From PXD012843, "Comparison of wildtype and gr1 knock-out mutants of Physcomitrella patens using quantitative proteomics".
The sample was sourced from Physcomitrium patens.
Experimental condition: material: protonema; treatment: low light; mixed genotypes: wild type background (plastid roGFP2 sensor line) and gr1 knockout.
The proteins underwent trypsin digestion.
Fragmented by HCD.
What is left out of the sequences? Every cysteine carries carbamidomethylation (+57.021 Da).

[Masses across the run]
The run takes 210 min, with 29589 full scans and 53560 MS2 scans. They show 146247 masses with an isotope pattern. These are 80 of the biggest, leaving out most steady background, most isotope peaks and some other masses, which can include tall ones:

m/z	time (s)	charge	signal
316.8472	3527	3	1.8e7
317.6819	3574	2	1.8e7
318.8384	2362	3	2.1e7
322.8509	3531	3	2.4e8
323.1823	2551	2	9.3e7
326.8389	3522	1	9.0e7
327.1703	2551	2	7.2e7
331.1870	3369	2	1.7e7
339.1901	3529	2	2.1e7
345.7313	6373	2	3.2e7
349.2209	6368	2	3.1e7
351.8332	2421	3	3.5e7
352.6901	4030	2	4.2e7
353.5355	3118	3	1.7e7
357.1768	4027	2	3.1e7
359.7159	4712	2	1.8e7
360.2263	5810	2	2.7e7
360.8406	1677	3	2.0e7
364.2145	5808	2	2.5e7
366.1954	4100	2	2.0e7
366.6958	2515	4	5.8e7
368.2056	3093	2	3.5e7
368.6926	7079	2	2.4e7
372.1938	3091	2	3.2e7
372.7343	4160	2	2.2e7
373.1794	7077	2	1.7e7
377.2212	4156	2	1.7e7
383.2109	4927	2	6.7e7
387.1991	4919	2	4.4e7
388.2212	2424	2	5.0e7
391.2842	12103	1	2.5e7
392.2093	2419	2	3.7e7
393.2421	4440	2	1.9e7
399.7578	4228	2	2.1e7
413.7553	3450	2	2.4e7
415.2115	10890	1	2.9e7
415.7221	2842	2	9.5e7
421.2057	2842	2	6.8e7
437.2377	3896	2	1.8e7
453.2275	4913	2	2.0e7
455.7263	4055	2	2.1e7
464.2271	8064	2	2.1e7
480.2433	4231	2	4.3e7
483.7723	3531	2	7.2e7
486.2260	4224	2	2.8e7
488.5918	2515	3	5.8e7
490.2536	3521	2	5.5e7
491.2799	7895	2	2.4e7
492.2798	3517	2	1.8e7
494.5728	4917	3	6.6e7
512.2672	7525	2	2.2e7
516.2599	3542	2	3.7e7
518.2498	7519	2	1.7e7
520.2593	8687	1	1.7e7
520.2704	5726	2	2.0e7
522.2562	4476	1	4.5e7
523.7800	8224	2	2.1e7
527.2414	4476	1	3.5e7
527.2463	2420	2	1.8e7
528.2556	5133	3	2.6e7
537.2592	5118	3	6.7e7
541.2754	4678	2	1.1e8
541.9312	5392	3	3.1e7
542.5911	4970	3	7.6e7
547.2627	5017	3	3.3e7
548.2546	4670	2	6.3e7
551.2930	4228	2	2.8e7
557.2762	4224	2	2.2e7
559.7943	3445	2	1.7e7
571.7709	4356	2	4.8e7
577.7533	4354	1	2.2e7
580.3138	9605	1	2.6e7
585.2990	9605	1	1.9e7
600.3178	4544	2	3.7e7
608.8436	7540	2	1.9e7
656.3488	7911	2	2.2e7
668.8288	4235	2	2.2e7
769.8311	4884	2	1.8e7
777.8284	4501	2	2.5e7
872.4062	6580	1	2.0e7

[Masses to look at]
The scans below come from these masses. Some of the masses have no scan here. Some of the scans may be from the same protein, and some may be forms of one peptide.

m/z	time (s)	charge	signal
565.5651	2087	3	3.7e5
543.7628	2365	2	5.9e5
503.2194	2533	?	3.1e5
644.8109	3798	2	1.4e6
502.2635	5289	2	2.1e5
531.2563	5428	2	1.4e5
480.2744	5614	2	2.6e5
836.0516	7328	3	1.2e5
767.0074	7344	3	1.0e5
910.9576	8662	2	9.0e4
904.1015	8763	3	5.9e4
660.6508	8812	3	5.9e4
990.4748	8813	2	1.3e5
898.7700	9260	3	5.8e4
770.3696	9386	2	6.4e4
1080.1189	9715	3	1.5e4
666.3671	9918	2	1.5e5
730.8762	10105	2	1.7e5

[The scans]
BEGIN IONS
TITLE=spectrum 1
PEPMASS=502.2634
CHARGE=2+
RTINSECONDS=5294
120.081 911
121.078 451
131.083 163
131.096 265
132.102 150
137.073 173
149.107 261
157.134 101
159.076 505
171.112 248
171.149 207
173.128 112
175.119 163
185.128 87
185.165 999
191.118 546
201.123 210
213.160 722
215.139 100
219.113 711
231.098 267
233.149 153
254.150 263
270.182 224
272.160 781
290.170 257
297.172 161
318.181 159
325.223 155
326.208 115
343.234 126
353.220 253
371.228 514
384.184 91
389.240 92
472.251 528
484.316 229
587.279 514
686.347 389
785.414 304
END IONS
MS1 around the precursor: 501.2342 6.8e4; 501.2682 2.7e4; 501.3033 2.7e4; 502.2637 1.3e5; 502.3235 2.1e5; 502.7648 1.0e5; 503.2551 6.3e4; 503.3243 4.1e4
Peak identities:
m/z 120.081: Imm-F
m/z 175.119: y1+
m/z 191.118: a2+
m/z 219.113: b2+
m/z 270.182: internal AVV
m/z 318.181: b3+
m/z 384.184: y3-NH3+
m/z 472.251: y4+
m/z 587.279: y5+
m/z 686.347: y6+
m/z 785.414: y7+
Top candidate: FAVVDAPER
Conf.: near certain

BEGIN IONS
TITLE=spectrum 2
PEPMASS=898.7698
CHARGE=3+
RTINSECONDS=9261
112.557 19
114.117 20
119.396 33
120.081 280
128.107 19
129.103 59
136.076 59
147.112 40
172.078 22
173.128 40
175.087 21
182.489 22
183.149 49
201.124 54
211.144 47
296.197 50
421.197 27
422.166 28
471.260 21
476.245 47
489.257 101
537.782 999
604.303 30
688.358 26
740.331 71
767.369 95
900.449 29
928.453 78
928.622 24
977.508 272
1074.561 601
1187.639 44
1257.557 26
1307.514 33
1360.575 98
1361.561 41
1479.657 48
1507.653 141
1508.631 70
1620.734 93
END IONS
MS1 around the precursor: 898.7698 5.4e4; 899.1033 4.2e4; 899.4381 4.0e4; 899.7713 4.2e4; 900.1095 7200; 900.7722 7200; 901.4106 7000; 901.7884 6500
Peak identities:
m/z 120.081: Imm-F
m/z 129.103: y1-H2O+
m/z 136.076: Imm-Y
m/z 147.112: y1+
m/z 173.128: a2+
m/z 183.149: internal LP-CO
m/z 201.124: b2+
m/z 211.144: internal LP
m/z 296.197: b3-H2O+
m/z 471.260: internal PPIY
m/z 476.245: y5+
m/z 489.257: y9++
m/z 537.782: y10++
m/z 604.303: y6+
m/z 767.369: y7+
m/z 928.453: b8+
m/z 977.508: y9+
m/z 1074.561: y10+
m/z 1187.639: y11+
m/z 1360.575: b12+
m/z 1479.657: a13+
m/z 1507.653: b13+
m/z 1620.734: b14+
Top candidate: VTLYQDAHMEDGFLPPIYQSGGQK
Conf.: very likely

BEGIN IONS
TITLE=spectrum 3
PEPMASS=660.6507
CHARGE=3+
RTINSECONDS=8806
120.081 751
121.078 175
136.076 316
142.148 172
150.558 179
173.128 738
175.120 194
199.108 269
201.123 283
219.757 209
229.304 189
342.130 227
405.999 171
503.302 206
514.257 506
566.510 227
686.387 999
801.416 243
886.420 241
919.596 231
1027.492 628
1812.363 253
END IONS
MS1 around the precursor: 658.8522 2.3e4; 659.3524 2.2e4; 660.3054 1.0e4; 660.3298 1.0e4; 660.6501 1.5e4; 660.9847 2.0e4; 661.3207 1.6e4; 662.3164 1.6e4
Peak identities:
m/z 120.081: Imm-F
m/z 136.076: Imm-Y
m/z 173.128: a2+
m/z 175.120: y1+
m/z 201.123: b2+
m/z 342.130: internal PED
m/z 514.257: y9++
m/z 686.387: y6+
m/z 801.416: y7+
m/z 1027.492: y9+
Top candidate: SIDAGAAYGFPEDPETIAR
Conf.: very likely

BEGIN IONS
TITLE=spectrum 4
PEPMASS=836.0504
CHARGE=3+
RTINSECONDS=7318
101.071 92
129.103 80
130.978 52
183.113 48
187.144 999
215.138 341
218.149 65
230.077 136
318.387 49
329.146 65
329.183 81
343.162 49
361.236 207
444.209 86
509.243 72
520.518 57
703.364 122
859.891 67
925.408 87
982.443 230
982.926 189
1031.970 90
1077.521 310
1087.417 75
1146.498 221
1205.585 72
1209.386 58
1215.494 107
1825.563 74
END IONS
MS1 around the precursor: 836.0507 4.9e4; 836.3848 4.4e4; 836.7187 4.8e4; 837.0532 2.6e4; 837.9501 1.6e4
Peak identities:
m/z 101.071: Imm-Q
m/z 129.103: y1-H2O+
m/z 187.144: a2+
m/z 215.138: b2+
m/z 218.149: y2+
m/z 230.077: internal ND
m/z 329.146: internal NDV
m/z 329.183: b3+
m/z 343.162: internal LND
m/z 444.209: b4+
m/z 703.364: y7+
m/z 859.891: y15++
m/z 925.408: y16++
m/z 982.443: y17++
m/z 1031.970: y18++
m/z 1077.521: y10+
m/z 1146.498: y20++
m/z 1205.585: y11+
Top candidate: TLNDVNMNDFHQPNYPETSAAK
Conf.: very likely

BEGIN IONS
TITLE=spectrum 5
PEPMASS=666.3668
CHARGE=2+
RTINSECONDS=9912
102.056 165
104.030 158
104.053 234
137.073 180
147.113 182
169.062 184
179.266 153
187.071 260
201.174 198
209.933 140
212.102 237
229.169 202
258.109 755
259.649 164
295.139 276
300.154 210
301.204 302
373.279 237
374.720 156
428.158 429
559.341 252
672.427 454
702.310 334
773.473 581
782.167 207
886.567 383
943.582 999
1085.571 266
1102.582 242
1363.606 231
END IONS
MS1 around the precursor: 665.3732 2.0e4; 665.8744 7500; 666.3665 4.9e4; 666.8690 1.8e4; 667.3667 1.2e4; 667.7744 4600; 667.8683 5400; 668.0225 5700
Peak identities:
m/z 102.056: a1+
m/z 104.053: Imm-M
m/z 147.113: y1+
m/z 169.062: b2-H2O+
m/z 187.071: b2+
m/z 258.109: b3+
m/z 300.154: internal LGE
m/z 373.279: y3+
m/z 428.158: b5-H2O+
m/z 559.341: y5+
m/z 672.427: y6+
m/z 773.473: y7+
m/z 886.567: y8+
m/z 943.582: y9+
Top candidate: EGAMGLTLGELLK
Conf.: near certain

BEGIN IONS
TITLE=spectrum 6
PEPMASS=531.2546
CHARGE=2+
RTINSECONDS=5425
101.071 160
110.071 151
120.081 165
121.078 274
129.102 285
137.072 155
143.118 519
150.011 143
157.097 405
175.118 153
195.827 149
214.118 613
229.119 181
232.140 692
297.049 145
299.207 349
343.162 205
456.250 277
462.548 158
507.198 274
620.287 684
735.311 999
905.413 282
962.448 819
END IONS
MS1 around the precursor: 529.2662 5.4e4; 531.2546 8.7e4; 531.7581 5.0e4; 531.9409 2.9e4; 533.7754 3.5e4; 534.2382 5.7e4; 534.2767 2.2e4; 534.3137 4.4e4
Peak identities:
m/z 129.102: a2+
m/z 157.097: b2+
m/z 175.118: y1+
m/z 214.118: b3+
m/z 229.119: internal ID
m/z 232.140: y2+
m/z 343.162: internal GGID
m/z 507.198: y4+
m/z 620.287: y5+
m/z 735.311: y6+
m/z 905.413: y8+
m/z 962.448: y9+
Top candidate: VGGIDLCDGR
Conf.: likely
Other contenders: VGGLDLCDGR (long shot)

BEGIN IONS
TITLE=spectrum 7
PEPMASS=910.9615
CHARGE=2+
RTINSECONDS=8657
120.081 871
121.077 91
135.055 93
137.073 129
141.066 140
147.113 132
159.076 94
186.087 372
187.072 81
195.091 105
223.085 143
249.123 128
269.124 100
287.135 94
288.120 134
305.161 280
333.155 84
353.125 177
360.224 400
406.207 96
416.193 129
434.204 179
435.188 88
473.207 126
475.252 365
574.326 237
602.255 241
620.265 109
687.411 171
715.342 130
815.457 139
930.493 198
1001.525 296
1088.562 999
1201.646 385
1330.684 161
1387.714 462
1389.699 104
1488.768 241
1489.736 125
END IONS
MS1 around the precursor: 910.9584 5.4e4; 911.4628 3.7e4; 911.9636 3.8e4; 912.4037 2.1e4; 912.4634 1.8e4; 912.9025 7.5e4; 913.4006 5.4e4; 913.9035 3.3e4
Peak identities:
m/z 120.081: Imm-F
m/z 141.066: internal TG-H2O
m/z 147.113: y1+
m/z 159.076: internal TG
m/z 186.087: b3+
m/z 187.072: internal GE
m/z 249.123: internal FT
m/z 288.120: internal TGE
m/z 305.161: a4+
m/z 333.155: b4+
m/z 360.224: y4+
m/z 406.207: a5+
m/z 416.193: b5-H2O+
m/z 434.204: b5+
m/z 435.188: internal FTGE
m/z 473.207: b6-H2O+
m/z 475.252: y5+
m/z 574.326: y6+
m/z 602.255: b7-H2O+
m/z 620.265: b7+
m/z 687.411: y7+
m/z 715.342: b8-H2O+
m/z 815.457: y8+
m/z 930.493: y9+
m/z 1001.525: y10+
m/z 1088.562: y11+
m/z 1201.646: y12+
m/z 1330.684: y13+
m/z 1387.714: y14+
m/z 1488.768: y15+
Top candidate: GGAFTGEISADQLVDGGVK
Conf.: very likely

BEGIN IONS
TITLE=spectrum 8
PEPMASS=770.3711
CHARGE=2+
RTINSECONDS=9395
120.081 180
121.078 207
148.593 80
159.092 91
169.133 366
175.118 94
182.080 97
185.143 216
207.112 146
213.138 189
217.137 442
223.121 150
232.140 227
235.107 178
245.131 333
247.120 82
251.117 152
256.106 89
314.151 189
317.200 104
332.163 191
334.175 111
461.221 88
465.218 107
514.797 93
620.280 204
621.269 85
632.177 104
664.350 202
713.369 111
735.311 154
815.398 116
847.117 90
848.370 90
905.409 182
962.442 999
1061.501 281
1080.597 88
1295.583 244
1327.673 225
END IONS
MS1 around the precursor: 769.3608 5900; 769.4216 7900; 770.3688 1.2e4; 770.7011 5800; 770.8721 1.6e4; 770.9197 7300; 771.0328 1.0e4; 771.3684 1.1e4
Peak identities:
m/z 120.081: Imm-F
m/z 175.118: y1+
m/z 207.112: internal SF-CO
m/z 217.137: a2+
m/z 232.140: y2+
m/z 235.107: internal SF
m/z 245.131: b2+
m/z 314.151: b3-H2O+
m/z 332.163: b3+
m/z 334.175: internal SFV
m/z 461.221: b4-H2O+
m/z 465.218: internal MSFV
m/z 620.280: y5+
m/z 735.311: y6+
m/z 905.409: y8+
m/z 962.442: y9+
m/z 1061.501: y10+
Top candidate: IMSFVGGIDLCDGR
Conf.: near certain

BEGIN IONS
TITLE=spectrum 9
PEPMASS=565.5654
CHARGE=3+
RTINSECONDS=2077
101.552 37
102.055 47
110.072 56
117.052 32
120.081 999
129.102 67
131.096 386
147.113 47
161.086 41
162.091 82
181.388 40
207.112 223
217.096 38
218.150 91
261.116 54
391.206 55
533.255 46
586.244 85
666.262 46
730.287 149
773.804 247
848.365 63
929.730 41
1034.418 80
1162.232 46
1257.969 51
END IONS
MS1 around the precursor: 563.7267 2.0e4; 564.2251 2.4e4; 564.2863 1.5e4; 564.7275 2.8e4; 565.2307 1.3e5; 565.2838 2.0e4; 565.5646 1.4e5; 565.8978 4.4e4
Peak identities:
m/z 102.055: Imm-E
m/z 110.072: Imm-H
m/z 120.081: Imm-F
m/z 129.102: y1-H2O+
m/z 147.113: y1+
m/z 207.112: a2+
m/z 217.096: b2-H2O+
m/z 218.150: y2+
m/z 533.255: y5+
m/z 586.244: y11++
m/z 666.262: y12++
m/z 730.287: y14++
m/z 773.804: y15++
m/z 848.365: y8+
m/z 1034.418: y10+
Top candidate: FSGACHGEGEEGEEAK via the M+1 peak
Conf.: near certain

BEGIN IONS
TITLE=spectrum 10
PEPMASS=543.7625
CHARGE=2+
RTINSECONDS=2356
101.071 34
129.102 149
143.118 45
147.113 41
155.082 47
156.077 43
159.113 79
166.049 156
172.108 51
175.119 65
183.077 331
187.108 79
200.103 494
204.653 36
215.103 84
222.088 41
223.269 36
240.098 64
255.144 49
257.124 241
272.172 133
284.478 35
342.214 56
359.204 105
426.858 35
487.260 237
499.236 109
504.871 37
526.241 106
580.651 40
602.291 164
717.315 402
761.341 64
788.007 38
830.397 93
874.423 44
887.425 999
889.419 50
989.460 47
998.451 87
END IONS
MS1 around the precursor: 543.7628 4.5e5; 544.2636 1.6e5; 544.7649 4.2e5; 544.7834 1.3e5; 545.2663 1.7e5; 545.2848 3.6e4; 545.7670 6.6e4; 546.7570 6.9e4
Peak identities:
m/z 101.071: Imm-Q
m/z 172.108: a2+
m/z 175.119: y1+
m/z 183.077: b2-NH3+
m/z 200.103: b2+
m/z 240.098: b3-NH3+
m/z 255.144: y2-NH3+
m/z 257.124: b3+
m/z 272.172: y2+
m/z 359.204: y3+
m/z 487.260: y4+
m/z 499.236: y9-H2O++
m/z 602.291: y5+
m/z 717.315: y6+
m/z 830.397: y7+
m/z 887.425: y8+
m/z 998.451: y9-NH3+
Top candidate: AQGIDDQSPR
Conf.: near certain

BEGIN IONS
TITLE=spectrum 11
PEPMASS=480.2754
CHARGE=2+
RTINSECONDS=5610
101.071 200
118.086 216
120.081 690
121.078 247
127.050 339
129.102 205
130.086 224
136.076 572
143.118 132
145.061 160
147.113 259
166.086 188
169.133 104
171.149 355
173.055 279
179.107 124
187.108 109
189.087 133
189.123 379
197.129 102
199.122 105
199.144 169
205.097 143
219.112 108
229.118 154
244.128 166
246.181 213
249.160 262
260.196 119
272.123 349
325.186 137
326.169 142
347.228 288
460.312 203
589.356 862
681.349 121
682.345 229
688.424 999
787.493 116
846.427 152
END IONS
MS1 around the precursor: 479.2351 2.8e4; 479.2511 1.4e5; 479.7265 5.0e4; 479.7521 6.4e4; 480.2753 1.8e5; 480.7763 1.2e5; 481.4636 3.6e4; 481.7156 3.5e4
Peak identities:
m/z 129.102: y1-H2O+
m/z 130.086: y1-NH3+
m/z 145.061: a2+
m/z 147.113: y1+
m/z 171.149: internal VV-CO
m/z 173.055: b2+
m/z 199.144: internal VV
m/z 229.118: internal VE
m/z 244.128: a3+
m/z 246.181: y2+
m/z 272.123: b3+
m/z 347.228: y3+
m/z 460.312: y4+
m/z 589.356: y5+
m/z 688.424: y6+
m/z 787.493: y7+
Top candidate: GDVVEITVK
Conf.: near certain

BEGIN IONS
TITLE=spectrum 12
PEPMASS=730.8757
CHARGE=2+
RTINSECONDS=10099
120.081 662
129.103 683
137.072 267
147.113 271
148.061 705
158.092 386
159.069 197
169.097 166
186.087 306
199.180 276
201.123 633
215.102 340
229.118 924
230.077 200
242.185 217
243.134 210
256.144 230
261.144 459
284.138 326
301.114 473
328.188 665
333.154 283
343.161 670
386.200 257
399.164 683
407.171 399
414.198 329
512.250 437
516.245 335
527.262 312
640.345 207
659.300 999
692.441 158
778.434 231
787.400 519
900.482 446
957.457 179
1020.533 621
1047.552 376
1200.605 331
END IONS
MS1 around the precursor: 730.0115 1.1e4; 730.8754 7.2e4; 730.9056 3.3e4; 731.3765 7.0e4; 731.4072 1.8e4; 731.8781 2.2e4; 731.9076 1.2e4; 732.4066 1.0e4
Peak identities:
m/z 120.081: Imm-F
m/z 148.061: y1+
m/z 158.092: internal NA-CO
m/z 186.087: internal NA
m/z 201.123: a2+
m/z 229.118: b2+
m/z 230.077: internal DN
m/z 242.185: internal LK
m/z 243.134: y2-H2O+
m/z 256.144: internal PW-CO
m/z 261.144: y2+
m/z 284.138: internal PW
m/z 301.114: internal DNA
m/z 333.154: internal NAF
m/z 343.161: b3+
m/z 386.200: a4+
m/z 399.164: internal PWD
m/z 414.198: b4+
m/z 512.250: internal PWDL
m/z 527.262: internal KPWD
m/z 659.300: y5+
m/z 787.400: y6+
m/z 900.482: y7+
m/z 1047.552: y8+
m/z 1200.605: b10+
Top candidate: LDNAFLKPWDLE
Conf.: near certain

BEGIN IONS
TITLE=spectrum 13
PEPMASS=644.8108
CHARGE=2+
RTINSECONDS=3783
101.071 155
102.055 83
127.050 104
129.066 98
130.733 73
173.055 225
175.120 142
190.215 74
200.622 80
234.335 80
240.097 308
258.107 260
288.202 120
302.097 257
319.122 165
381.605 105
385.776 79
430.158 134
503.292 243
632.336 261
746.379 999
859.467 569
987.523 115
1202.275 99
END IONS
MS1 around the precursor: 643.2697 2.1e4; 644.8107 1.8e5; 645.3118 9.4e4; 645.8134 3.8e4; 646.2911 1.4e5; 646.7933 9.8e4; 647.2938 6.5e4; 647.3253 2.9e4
Peak identities:
m/z 101.071: Imm-Q
m/z 102.055: Imm-E
m/z 173.055: b2+
m/z 175.120: y1+
m/z 240.097: internal EQ-H2O
m/z 258.107: internal EQ
m/z 288.202: y2+
m/z 302.097: b3+
m/z 430.158: b4+
m/z 503.292: y4+
m/z 632.336: y5+
m/z 746.379: y6+
m/z 859.467: y7+
m/z 987.523: y8+
Top candidate: GDEQINESQIR
Conf.: near certain

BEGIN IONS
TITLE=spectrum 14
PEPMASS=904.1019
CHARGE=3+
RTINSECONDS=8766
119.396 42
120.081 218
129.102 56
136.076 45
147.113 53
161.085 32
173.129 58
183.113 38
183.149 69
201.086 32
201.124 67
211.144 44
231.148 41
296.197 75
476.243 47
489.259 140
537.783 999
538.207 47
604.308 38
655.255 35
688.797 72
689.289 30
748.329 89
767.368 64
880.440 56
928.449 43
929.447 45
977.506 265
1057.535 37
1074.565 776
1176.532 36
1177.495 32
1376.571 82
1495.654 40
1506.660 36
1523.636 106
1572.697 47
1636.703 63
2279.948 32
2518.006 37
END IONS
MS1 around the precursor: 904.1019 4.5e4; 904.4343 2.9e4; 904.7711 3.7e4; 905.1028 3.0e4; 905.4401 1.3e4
Against scan 2, this peptide measures about 16.00 Da heavier. Shared peaks include scan 2's y1+, y5+, y6+, y7+, y9+, y9++, y10+ and y10++. Moved by the same mass: that scan's b12+ to 1376.571, b13+ to 1523.636, b14+ to 1636.703.
Peak identities:
m/z 120.081: Imm-F
m/z 129.102: y1-H2O+
m/z 136.076: Imm-Y
m/z 147.113: y1+
m/z 173.129: a2+
m/z 183.113: b2-H2O+
m/z 183.149: internal LP-CO
m/z 201.124: b2+
m/z 211.144: internal LP
m/z 296.197: b3-H2O+
m/z 476.243: y5+
m/z 489.259: y9++
m/z 537.783: y10++
m/z 604.308: y6+
m/z 688.797: b12++
m/z 767.368: y7+
m/z 880.440: y8+
m/z 928.449: b8+
m/z 929.447: b8+ 13C
m/z 977.506: y9+
m/z 1057.535: y10-NH3+
m/z 1074.565: y10+
m/z 1376.571: b12+
m/z 1495.654: a13+
m/z 1523.636: b13+
m/z 1636.703: b14+
Top candidate: VTLYQDAHM(+15.99)EDGFLPPIYQSGGQK
Conf.: very likely

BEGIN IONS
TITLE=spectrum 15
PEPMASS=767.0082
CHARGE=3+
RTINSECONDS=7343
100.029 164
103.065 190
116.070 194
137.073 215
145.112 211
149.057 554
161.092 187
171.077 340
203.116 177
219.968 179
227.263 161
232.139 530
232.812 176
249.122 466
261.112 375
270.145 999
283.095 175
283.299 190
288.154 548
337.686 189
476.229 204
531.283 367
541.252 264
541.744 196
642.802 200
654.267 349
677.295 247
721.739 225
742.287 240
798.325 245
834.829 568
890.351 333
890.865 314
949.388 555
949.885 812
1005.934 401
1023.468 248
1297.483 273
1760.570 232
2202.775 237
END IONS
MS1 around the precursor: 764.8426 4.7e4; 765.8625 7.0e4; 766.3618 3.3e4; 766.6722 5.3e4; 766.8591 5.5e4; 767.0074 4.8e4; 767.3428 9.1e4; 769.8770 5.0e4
Peak identities:
m/z 161.092: a2+
m/z 171.077: b2-H2O+
m/z 232.139: y2+
m/z 270.145: b3-H2O+
m/z 288.154: b3+
m/z 654.267: y5+
m/z 742.287: y13++
m/z 834.829: y15++
m/z 890.351: y16-NH3++
m/z 949.388: y17++
m/z 949.885: y17++ 13C
m/z 1005.934: y18++
m/z 1297.483: y12+
Top candidate: STVITQGQWGGHGGYDFCDGR via the M+1 peak
Conf.: very likely

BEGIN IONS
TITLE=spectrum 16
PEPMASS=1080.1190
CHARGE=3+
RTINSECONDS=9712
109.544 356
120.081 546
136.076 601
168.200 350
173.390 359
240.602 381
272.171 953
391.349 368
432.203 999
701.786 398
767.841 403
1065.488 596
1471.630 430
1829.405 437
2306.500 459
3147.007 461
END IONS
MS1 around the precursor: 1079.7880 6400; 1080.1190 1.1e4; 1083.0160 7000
Peak identities:
m/z 120.081: Imm-F
m/z 136.076: Imm-Y
m/z 272.171: y2+
m/z 432.203: y3+
m/z 701.786: b13++
m/z 1065.488: y8+
Top candidate: DGLM(+15.99)ATHDEDTEAYFQDSEVNCFLCPR via the M+2 peak
Conf.: toss-up

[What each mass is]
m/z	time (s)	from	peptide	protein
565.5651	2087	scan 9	FSGACHGEGEEGEEAK via the M+1 peak	Jacalin-type lectin domain-containing protein (A9TBR3)
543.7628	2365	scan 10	AQGIDDQSPR	Phospholipase D (A9S9E2)
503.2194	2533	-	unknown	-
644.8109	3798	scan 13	GDEQINESQIR	Phospholipase D (A9S9E2)
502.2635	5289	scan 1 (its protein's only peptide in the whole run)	FAVVDAPER	Glutaredoxin domain-containing protein (A0A2K1JHU8) (rests on one peptide)
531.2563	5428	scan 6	VGGIDLCDGR (I or L uncertain)	Phospholipase D (A9S9E2)
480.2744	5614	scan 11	GDVVEITVK	Jacalin-type lectin domain-containing protein (A9TBR3)
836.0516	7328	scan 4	TLNDVNMNDFHQPNYPETSAAK	Phospholipase D (A9S9E2)
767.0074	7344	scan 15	STVITQGQWGGHGGYDFCDGR via the M+1 peak	Jacalin-type lectin domain-containing protein (A9TBR3)
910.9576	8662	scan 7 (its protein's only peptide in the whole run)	GGAFTGEISADQLVDGGVK	Triosephosphate isomerase (A0A2K1J847) (rests on one peptide)
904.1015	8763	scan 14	VTLYQDAHM(+15.99)EDGFLPPIYQSGGQK	Phospholipase D (A9S9E2)
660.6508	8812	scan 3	SIDAGAAYGFPEDPETIAR	Phospholipase D (A9S9E2)
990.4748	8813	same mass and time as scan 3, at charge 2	SIDAGAAYGFPEDPETIAR	Phospholipase D (A9S9E2)
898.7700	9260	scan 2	VTLYQDAHMEDGFLPPIYQSGGQK	Phospholipase D (A9S9E2)
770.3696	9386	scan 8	IMSFVGGIDLCDGR	Phospholipase D (A9S9E2)
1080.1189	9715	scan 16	DGLM(+15.99)ATHDEDTEAYFQDSEVNCFLCPR via the M+2 peak (uncertain)	Phospholipase D (A9S9E2), if the peptide is right
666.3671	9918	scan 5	EGAMGLTLGELLK	Phospholipase D (A9S9E2)
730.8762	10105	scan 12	LDNAFLKPWDLE	Phospholipase D (A9S9E2)

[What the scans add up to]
- Scans 2, 3, 4, 5, 6, 8, 10, 12, 13 and 14: 9 peptides of Phospholipase D (LOC112287898, A9S9E2). These scans cover residues 132-142, 181-204, 247-259, 352-365, 376-397, 467-485, 602-611 and 722-733 of its 804 residues. Scan 16 may belong here too.
- Scans 9, 11 and 15: 3 peptides of Jacalin-type lectin domain-containing protein (LOC112287139, A9TBR3). These scans cover residues 154-183 and 203-218 of its 469 residues.